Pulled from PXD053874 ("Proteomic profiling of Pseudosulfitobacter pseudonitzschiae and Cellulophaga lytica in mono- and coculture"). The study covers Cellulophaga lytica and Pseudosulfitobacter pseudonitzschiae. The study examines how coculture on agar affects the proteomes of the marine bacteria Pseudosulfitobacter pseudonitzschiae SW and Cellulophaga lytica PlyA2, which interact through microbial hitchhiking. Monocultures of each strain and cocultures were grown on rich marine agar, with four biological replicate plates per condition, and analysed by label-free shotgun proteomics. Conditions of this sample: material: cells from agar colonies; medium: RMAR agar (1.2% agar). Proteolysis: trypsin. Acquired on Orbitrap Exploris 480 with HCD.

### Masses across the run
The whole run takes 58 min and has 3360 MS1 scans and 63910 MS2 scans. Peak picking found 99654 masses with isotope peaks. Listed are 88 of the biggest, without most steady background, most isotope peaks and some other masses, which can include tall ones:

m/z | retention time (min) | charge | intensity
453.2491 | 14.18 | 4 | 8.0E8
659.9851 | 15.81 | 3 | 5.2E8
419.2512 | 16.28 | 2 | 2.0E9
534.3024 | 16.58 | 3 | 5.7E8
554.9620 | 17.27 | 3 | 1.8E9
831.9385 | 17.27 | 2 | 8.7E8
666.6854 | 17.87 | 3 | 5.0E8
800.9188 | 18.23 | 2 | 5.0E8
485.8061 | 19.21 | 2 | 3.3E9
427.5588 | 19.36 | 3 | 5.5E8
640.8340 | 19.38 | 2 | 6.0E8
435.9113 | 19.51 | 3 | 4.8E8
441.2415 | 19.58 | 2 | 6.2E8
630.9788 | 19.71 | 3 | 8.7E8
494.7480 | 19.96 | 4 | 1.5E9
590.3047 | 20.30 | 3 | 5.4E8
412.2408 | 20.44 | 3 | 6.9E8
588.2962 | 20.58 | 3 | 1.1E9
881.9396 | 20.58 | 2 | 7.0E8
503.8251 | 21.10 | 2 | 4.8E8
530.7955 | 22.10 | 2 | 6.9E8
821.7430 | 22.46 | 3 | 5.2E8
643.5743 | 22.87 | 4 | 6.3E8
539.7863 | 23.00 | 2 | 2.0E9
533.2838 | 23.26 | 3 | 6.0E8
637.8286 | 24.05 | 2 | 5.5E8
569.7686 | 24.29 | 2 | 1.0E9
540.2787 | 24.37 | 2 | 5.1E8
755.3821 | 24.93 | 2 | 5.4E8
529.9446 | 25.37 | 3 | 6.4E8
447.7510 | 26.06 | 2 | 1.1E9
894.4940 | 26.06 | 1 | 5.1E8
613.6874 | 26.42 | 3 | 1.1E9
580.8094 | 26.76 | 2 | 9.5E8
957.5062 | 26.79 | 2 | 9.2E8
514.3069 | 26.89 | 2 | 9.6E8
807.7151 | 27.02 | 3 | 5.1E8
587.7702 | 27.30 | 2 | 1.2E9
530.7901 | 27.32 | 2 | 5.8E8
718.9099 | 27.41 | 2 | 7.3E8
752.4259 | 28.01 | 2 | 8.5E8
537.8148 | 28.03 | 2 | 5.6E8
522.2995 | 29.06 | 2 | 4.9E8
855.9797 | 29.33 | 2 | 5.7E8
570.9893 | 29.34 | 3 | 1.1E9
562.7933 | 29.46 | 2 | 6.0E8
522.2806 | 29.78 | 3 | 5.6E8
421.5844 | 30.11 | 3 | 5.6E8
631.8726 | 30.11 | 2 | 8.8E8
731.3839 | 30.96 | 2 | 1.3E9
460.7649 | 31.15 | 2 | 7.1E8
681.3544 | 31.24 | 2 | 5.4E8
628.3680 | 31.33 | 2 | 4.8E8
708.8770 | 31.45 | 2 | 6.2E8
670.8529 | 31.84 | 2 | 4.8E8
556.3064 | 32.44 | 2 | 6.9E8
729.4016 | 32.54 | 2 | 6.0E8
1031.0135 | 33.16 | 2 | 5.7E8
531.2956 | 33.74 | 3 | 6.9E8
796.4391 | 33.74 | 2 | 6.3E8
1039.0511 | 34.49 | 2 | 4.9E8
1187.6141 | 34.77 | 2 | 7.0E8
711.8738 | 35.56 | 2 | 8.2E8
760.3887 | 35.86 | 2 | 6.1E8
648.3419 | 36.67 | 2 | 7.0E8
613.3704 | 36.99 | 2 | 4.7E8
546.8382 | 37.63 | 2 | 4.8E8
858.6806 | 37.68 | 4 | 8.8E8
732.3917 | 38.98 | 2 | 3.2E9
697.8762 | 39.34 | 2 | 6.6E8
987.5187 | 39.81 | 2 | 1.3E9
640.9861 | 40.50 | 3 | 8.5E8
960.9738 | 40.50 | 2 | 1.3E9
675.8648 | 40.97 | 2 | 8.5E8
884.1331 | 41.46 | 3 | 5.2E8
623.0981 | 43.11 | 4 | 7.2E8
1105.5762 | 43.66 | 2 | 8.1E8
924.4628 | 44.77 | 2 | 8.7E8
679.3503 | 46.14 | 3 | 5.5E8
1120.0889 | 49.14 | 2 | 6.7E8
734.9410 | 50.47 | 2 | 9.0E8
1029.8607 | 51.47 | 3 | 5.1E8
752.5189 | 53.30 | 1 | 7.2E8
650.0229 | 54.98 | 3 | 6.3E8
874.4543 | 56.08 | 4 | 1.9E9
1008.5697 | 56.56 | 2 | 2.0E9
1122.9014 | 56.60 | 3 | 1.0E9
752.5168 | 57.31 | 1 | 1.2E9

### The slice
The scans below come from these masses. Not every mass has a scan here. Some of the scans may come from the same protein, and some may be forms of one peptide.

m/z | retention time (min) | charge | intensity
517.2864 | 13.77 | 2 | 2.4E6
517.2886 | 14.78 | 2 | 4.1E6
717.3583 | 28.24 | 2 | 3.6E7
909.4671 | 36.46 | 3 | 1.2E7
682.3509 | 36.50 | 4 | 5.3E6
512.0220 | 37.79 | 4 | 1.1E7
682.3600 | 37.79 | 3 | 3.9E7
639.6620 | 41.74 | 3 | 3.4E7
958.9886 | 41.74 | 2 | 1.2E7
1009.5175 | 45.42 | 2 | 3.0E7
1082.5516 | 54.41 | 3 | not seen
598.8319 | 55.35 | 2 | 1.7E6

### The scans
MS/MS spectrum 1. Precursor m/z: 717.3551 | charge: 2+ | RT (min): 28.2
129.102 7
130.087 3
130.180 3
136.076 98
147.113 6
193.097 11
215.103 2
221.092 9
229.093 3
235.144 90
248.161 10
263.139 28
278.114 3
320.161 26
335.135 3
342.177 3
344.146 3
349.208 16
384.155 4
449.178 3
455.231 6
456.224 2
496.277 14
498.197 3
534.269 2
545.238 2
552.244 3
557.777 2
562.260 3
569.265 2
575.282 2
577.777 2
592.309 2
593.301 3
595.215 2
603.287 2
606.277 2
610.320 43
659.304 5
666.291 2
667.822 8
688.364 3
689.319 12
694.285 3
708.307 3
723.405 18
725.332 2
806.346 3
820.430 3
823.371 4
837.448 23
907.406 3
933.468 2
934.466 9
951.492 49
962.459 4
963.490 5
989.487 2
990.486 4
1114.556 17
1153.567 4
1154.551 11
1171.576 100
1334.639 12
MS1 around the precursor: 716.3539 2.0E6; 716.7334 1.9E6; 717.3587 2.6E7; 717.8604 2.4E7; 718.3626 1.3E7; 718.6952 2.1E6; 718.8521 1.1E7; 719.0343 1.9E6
Interpreted peaks:
147.113	y1+ +K
248.161	y2+ +T
349.208	y3+ +T
496.277	y4+ +F
610.320	y5+ +N
723.405	y6+ +I
837.448	y7+ +N
951.492	y8+ +N
1114.556	y9+ +Y
557.777	y9++
1171.576	y10+ +G
1334.639	y11+ +Y
667.822	y11++
263.139	b2+ +VY
320.161	b3+ +G
129.102	y1-H2O+
130.087	y1-NH3+
592.309	y5-H2O+
934.466	y8-NH3+
1153.567	y10-H2O+
1154.551	y10-NH3+
577.777	y10-NH3++
659.304	y11-NH3++
694.285	b6-NH3+
235.144	a2+
193.097	int. YG-CO
221.092	int. YG
229.093	int. NN
278.114	int. YN
335.135	int. GYN
342.177	int. NNI
384.155	int. YGY
449.178	int. GYNN
456.224	int. NNIN
498.197	int. YGYN
136.076	immonium Y
Top hit: VYGYNNINFTTK (confidence 99%)

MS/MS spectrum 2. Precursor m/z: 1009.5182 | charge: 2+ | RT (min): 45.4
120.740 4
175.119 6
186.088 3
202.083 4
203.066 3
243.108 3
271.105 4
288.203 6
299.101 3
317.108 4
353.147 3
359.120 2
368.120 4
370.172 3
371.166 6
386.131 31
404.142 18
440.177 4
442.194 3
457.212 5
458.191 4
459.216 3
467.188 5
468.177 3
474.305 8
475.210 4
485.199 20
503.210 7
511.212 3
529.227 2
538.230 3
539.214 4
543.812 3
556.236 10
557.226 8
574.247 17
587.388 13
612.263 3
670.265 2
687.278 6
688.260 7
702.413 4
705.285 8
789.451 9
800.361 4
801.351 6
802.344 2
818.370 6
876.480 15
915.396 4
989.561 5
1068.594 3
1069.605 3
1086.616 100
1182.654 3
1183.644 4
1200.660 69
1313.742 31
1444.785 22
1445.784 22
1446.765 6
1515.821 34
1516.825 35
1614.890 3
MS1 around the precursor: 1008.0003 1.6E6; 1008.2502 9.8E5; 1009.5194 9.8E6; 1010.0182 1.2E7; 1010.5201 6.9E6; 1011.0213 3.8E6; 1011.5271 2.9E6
Interpreted peaks:
175.119	y1+ +R
288.203	y2+ +L
474.305	y4+ +SV
587.388	y5+ +L
702.413	y6+ +D
789.451	y7+ +S
876.480	y8+ +S
989.561	y9+ +L
1086.616	y10+ +P
543.812	y10++
1200.660	y11+ +N
1313.742	y12+ +L
1444.785	y13+ +M
1515.821	y14+ +A
1614.890	y15+ +V
203.066	b2+ +DS
317.108	b3+ +N
404.142	b4+ +S
503.210	b5+ +V
574.247	b6+ +A
705.285	b7+ +M
818.370	b8+ +L
1182.654	y11-H2O+
299.101	b3-H2O+
386.131	b4-H2O+
485.199	b5-H2O+
556.236	b6-H2O+
557.226	b6-NH3+
687.278	b7-H2O+
688.260	b7-NH3+
800.361	b8-H2O+
801.351	b8-NH3+
915.396	b9-NH3+
202.083	int. SN
1445.784	y13+ 13C
1516.825	y14+ 13C
Top hit: DSNSVAMLNPLSSDLSVLR (confidence 99%)

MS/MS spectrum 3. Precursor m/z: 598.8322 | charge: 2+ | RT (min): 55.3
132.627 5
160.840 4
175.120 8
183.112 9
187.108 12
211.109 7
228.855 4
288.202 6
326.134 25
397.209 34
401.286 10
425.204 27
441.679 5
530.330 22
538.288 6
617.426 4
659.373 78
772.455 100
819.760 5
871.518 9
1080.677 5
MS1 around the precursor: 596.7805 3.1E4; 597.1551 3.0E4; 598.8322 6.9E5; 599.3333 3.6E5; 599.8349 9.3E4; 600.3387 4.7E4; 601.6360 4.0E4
Interpreted peaks:
175.120	y1+ +R
288.202	y2+ +L
401.286	y3+ +I
530.330	y4+ +E
659.373	y5+ +E
772.455	y6+ +I
871.518	y7+ +V
211.109	b2+ +[Gln->pyro-Glu]-QV
326.134	b3+ +D
425.204	b4+ +V
538.288	b5+ +I
183.112	a2+
397.209	a4+
Top hit: [Gln->pyro-Glu]-QVDVIEEILR (confidence 99%)

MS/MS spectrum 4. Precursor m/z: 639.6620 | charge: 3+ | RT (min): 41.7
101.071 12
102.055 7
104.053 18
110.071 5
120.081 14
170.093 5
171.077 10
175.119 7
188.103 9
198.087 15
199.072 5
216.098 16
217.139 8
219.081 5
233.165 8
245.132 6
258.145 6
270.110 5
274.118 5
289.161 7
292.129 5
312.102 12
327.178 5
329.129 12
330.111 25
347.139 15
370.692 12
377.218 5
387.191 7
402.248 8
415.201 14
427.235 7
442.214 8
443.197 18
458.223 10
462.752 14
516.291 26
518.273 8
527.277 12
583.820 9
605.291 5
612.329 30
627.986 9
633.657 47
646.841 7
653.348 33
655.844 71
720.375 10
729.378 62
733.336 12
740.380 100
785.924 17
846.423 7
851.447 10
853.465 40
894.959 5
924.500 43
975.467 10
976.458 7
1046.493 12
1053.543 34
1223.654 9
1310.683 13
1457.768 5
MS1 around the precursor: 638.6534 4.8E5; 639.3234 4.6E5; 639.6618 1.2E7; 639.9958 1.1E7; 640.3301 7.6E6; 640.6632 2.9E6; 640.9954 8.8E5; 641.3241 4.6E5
Interpreted peaks:
175.119	y1+ +R
289.161	y2+ +N
402.248	y3+ +I
516.291	y4+ +N
653.348	y5+ +H
327.178	y5++
740.380	y6+ +S
370.692	y6++
853.465	y7+ +I
427.235	y7++
924.500	y8+ +A
462.752	y8++
1053.543	y9+ +E
527.277	y9++
583.820	y10++ +L
1223.654	y11+ +G
612.329	y11++
1310.683	y12+ +S
655.844	y12++
729.378	y13++ +F
785.924	y14++ +L
851.447	y15++ +M
894.959	y16++ +S
216.098	b2+ +QS
347.139	b3+ +M
518.273	y9-H2O++
646.841	y12-H2O++
720.375	y13-H2O++
198.087	b2-H2O+
199.072	b2-NH3+
329.129	b3-H2O+
330.111	b3-NH3+
442.214	b4-H2O+
443.197	b4-NH3+
733.336	b7-H2O+
846.423	b8-H2O+
975.467	b9-H2O+
1046.493	b10-H2O+
101.071	a1+
188.103	a2+
633.657	precursor-H2O+++
217.139	int. ML-CO
219.081	int. SM
245.132	int. ML
258.145	int. SGL
274.118	int. FSG-H2O
292.129	int. FSG
387.191	int. SGLE
102.055	immonium E
104.053	immonium M
110.071	immonium H
120.081	immonium F
Top hit: QSMLFSGLEAISHNINR (confidence 99%)

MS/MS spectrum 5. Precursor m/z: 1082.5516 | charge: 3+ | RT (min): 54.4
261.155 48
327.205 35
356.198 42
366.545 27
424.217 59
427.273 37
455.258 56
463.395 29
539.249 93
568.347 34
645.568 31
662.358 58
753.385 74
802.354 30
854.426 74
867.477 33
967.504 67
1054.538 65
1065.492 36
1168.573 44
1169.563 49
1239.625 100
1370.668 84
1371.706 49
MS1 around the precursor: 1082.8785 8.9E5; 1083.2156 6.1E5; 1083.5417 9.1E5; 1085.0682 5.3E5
Interpreted peaks:
261.155	y2+ +NK
424.217	y3+ +Y
539.249	y4+ +D
753.385	y6+ +TI
854.426	y7+ +T
967.504	y8+ +L
1054.538	y9+ +S
1168.573	y10+ +N
1239.625	y11+ +A
1370.668	y12+ +M
356.198	b3+ +LQN
455.258	b4+ +V
568.347	b5+ +I
867.477	b8+ +GNQ
327.205	int. NVI
Top hit: LQNVIGNQLASQGFYEIMANSLTTIDYNK (confidence 90%)

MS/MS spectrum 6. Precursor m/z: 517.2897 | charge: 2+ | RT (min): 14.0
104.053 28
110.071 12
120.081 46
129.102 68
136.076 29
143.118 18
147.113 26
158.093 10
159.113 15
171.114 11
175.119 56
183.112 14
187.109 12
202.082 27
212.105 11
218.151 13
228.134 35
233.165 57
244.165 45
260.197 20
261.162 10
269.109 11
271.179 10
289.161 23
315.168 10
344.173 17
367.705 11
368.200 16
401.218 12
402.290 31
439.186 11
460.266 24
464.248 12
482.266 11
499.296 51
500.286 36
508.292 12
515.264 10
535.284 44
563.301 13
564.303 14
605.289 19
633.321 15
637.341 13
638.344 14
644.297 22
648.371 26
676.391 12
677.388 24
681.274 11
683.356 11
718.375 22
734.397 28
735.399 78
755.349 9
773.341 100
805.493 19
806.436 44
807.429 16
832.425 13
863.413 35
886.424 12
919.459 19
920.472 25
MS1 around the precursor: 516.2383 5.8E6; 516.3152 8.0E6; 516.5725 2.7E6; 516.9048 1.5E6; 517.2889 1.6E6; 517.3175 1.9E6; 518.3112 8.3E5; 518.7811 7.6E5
Interpreted peaks:
175.119	y1+ +R
464.248	y4+ +TTS
535.284	y5+ +A
648.371	y6+ +I
735.399	y7+ +S
368.200	y7++
806.436	y8+ +A
920.472	y9+ +N
228.134	b2+ +LN
499.296	b5+ +ASI
158.093	y1-NH3+
718.375	y7-NH3+
482.266	b5-NH3+
271.179	a3+
Top hit: LNASIATTSR (confidence 90%)

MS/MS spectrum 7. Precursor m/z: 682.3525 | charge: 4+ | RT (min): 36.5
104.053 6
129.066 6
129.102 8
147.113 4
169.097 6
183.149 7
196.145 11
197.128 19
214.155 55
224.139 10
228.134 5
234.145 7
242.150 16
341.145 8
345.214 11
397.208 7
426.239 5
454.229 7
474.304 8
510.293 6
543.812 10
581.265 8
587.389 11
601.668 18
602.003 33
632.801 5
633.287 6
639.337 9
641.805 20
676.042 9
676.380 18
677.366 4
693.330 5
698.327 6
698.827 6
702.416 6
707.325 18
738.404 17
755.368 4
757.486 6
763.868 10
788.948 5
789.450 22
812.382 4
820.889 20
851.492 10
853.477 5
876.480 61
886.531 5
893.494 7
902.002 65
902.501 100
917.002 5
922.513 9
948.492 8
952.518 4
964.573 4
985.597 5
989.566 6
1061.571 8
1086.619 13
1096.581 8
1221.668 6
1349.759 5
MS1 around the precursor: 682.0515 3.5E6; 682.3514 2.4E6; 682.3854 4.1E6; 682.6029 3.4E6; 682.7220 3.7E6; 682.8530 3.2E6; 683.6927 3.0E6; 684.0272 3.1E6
Compared with scan 2, the neutral mass is about 708.36 Da heavier. The peaks in common include scan 2's y4+, y5+, y6+, y7+, y8+, y9+, y10+ and y10++.
Interpreted peaks:
474.304	y4+
587.389	y5+ +L
702.416	y6+ +D
789.450	y7+ +S
876.480	y8+ +S
989.566	y9+ +L
1086.619	y10+ +P
543.812	y10++
581.265	b5+
641.805	b12++
707.325	b13++ +M
763.868	b14++ +L
820.889	b15++ +N
632.801	b12-H2O++
633.287	b12-NH3++
698.327	b13-H2O++
812.382	b15-NH3++
104.053	immonium M
698.827	b13-H2O++ 13C
Top hit: HSENLKDSNSVAMLNPLSSDLSVLR (confidence 90%)

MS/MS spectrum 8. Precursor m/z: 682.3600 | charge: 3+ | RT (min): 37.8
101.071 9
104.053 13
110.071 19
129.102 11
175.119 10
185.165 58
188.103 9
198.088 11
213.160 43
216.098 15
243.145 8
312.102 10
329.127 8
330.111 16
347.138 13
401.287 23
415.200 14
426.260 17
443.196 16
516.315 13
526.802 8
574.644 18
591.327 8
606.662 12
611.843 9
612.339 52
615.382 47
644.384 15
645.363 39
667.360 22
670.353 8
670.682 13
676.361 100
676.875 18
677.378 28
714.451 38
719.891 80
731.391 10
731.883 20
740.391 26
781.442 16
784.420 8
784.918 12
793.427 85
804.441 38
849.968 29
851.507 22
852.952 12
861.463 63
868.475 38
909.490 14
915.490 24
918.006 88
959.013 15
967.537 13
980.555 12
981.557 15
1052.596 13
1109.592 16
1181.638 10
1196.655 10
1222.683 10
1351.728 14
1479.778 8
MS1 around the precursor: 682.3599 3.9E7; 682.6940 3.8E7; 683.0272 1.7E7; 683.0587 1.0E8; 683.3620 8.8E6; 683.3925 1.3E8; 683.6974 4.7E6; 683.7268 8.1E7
Relative to scan 4, the neutral mass is about 128.09 Da heavier. Recurring here: that scan's b2+ and b3+. Shifted by that mass: that scan's y4+ to 644.384 (y5+ here), y5+ to 781.442 (y6+ here), y6+ to 868.475 (y7+ here), y7+ to 981.557 (y8+ here), y8+ to 1052.596 (y9+ here).
Interpreted peaks:
644.384	y5+
781.442	y6+ +H
868.475	y7+ +S
981.557	y8+ +I
1052.596	y9+ +A
526.802	y9++
1181.638	y10+ +E
591.327	y10++
719.891	y13++ +SGL
793.427	y14++ +F
849.968	y15++ +L
915.490	y16++ +M
959.013	y17++ +S
216.098	b2+ +QS
347.138	b3+ +M
129.102	y1-H2O+
784.420	y14-H2O++
784.918	y14-NH3++
198.088	b2-H2O+
329.127	b3-H2O+
330.111	b3-NH3+
443.196	b4-NH3+
101.071	a1+
188.103	a2+
676.361	precursor-H2O+++
104.053	immonium M
110.071	immonium H
Top hit: QSMLFSGLEAISHNINRK (confidence 99%)
Probably co-isolated: IVINKQELEEHVVDLLR (3+, m/z 683.06): y1+ 175.119, b2+ 213.160, y3+ 401.287, y4+ 516.315, y5+ 615.382, y6+ 714.451, y7+ 851.507, y8+ 980.555, y9+ 1109.592, b10+ 1196.655, y10+ 1222.683, y11+ 1351.728, y12+ 1479.778

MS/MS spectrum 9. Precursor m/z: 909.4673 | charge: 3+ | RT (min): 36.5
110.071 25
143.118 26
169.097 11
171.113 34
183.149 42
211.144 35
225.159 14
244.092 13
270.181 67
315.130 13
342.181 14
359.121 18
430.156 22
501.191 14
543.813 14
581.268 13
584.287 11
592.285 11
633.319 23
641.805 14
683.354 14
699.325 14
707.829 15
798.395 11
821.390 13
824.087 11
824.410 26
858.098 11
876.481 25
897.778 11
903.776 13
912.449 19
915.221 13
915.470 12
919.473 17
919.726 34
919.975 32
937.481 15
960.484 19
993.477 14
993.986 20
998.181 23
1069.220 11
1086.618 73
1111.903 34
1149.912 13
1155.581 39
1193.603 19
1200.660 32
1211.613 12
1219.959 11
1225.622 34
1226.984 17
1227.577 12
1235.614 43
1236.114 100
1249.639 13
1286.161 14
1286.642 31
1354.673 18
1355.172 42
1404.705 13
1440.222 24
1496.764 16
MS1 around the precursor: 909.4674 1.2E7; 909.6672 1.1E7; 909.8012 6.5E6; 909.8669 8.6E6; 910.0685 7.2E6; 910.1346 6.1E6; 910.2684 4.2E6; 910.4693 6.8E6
Same neutral mass as scan 7, in a different charge state and at about the same time. Recurring here: scan 7's b5+, b12++, y8+, y10+ and y10++.
Interpreted peaks:
876.481	y8+
1086.618	y10+ +PL
543.813	y10++
1200.660	y11+ +N
581.268	b5+
641.805	b12++
1286.161	y24-H2O++
1286.642	y24-NH3++
110.071	immonium H
Top hit: HSENLKDSNSVAMLNPLSSDLSVLR (confidence 60%)

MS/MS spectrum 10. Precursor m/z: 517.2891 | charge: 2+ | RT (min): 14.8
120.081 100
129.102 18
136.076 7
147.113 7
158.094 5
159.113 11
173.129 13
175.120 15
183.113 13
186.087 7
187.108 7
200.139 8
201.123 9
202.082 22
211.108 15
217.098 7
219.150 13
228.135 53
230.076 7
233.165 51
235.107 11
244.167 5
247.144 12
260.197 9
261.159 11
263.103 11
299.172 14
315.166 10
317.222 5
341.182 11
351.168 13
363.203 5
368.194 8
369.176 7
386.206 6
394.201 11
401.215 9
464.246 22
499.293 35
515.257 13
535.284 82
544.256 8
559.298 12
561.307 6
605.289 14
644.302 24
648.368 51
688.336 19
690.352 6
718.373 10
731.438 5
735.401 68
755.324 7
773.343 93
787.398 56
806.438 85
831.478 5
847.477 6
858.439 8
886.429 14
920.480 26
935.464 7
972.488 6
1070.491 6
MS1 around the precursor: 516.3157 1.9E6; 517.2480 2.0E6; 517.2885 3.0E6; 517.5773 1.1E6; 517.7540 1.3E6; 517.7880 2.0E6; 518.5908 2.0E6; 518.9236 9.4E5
The same precursor as scan 6. Shared peaks include that scan's b5+, y1+, y4+, y5+, y6+, y7+, y8+ and y9+.
Interpreted peaks:
175.120	y1+ +R
363.203	y3+ +TS
464.246	y4+ +T
535.284	y5+ +A
648.368	y6+ +I
735.401	y7+ +S
806.438	y8+ +A
920.480	y9+ +N
228.135	b2+ +LN
299.172	b3+ +A
386.206	b4+ +S
499.293	b5+ +I
158.094	y1-NH3+
718.373	y7-NH3+
211.108	b2-NH3+
368.194	b4-H2O+
369.176	b4-NH3+
200.139	a2+
173.129	int. SI-CO
183.113	int. SI-H2O
186.087	int. NA
201.123	int. SI
Top hit: LNASIATTSR (confidence 99%)
Probably co-isolated: FIEENPER (2+, m/z 517.25): b2+ 261.159, y3+ 401.215, y4+ 515.257, y5+ 644.302, y6+ 773.343, y7+ 886.429

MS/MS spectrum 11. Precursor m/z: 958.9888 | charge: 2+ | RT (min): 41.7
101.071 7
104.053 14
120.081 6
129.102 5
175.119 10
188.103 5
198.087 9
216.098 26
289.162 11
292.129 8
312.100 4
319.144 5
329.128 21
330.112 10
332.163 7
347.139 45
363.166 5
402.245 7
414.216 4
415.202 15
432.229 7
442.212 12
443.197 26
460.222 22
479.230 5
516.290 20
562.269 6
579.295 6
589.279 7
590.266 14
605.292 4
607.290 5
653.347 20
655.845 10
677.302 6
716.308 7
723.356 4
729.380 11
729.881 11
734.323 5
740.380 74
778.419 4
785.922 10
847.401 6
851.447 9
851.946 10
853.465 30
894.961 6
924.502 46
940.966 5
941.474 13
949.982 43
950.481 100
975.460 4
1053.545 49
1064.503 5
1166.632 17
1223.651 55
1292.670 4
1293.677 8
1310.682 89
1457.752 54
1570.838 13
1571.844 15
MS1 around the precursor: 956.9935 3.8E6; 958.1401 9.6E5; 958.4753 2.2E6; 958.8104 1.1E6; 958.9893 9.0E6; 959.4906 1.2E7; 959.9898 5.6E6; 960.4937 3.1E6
Same neutral mass as scan 4, in a different charge state and at about the same time. Recurring here: scan 4's y9+, y11+, y12+, y12++, y13++, y14++, y15++ and y16++.
Interpreted peaks:
175.119	y1+ +R
289.162	y2+ +N
402.245	y3+ +I
516.290	y4+ +N
653.347	y5+ +H
740.380	y6+ +S
853.465	y7+ +I
924.502	y8+ +A
1053.545	y9+ +E
1166.632	y10+ +L
1223.651	y11+ +G
1310.682	y12+ +S
655.845	y12++
1457.752	y13+ +F
729.380	y13++
1570.838	y14+ +L
785.922	y14++
851.447	y15++ +M
894.961	y16++ +S
216.098	b2+ +QS
347.139	b3+ +M
460.222	b4+ +L
607.290	b5+ +F
1064.503	b10+
723.356	y6-NH3+
1292.670	y12-H2O+
198.087	b2-H2O+
329.128	b3-H2O+
330.112	b3-NH3+
442.212	b4-H2O+
443.197	b4-NH3+
589.279	b5-H2O+
590.266	b5-NH3+
677.302	b6-NH3+
734.323	b7-NH3+
847.401	b8-NH3+
975.460	b9-H2O+
101.071	a1+
188.103	a2+
319.144	a3+
432.229	a4+
579.295	a5+
949.982	precursor-H2O++
950.481	precursor-NH3++
292.129	int. FSG
332.163	int. SML
479.230	int. SMLF
104.053	immonium M
120.081	immonium F
729.881	y13++ 13C
851.946	y15++ 13C
1571.844	y14+ 13C
Top hit: QSMLFSGLEAISHNINR (confidence 99%)

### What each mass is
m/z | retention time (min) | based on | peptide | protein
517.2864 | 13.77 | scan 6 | LNASIATTSR | pheT
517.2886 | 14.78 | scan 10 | LNASIATTSR | pheT
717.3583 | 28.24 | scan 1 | VYGYNNINFTTK | pheT
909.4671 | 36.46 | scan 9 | HSENLKDSNSVAMLNPLSSDLSVLR (uncertain) | pheT, if the peptide is right
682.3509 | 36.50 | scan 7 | HSENLKDSNSVAMLNPLSSDLSVLR | pheT
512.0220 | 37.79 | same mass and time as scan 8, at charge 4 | QSMLFSGLEAISHNINRK | pheT
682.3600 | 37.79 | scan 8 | QSMLFSGLEAISHNINRK | pheT
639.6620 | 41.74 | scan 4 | QSMLFSGLEAISHNINR | pheT
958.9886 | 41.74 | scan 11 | QSMLFSGLEAISHNINR | pheT
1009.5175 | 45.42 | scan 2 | DSNSVAMLNPLSSDLSVLR | pheT
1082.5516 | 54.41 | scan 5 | LQNVIGNQLASQGFYEIMANSLTTIDYNK | pheT
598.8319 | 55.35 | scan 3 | [Gln->pyro-Glu]-QVDVIEEILR | pheT

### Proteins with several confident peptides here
- Scans 1, 2, 3, 4, 5, 6, 7, 8, 10 and 11: 8 peptides of Phenylalanine--tRNA ligase beta subunit (pheT, F0R9Z1). These scans cover residues 472-503 and 509-580 of its 808 residues. Scan 9 may belong here too.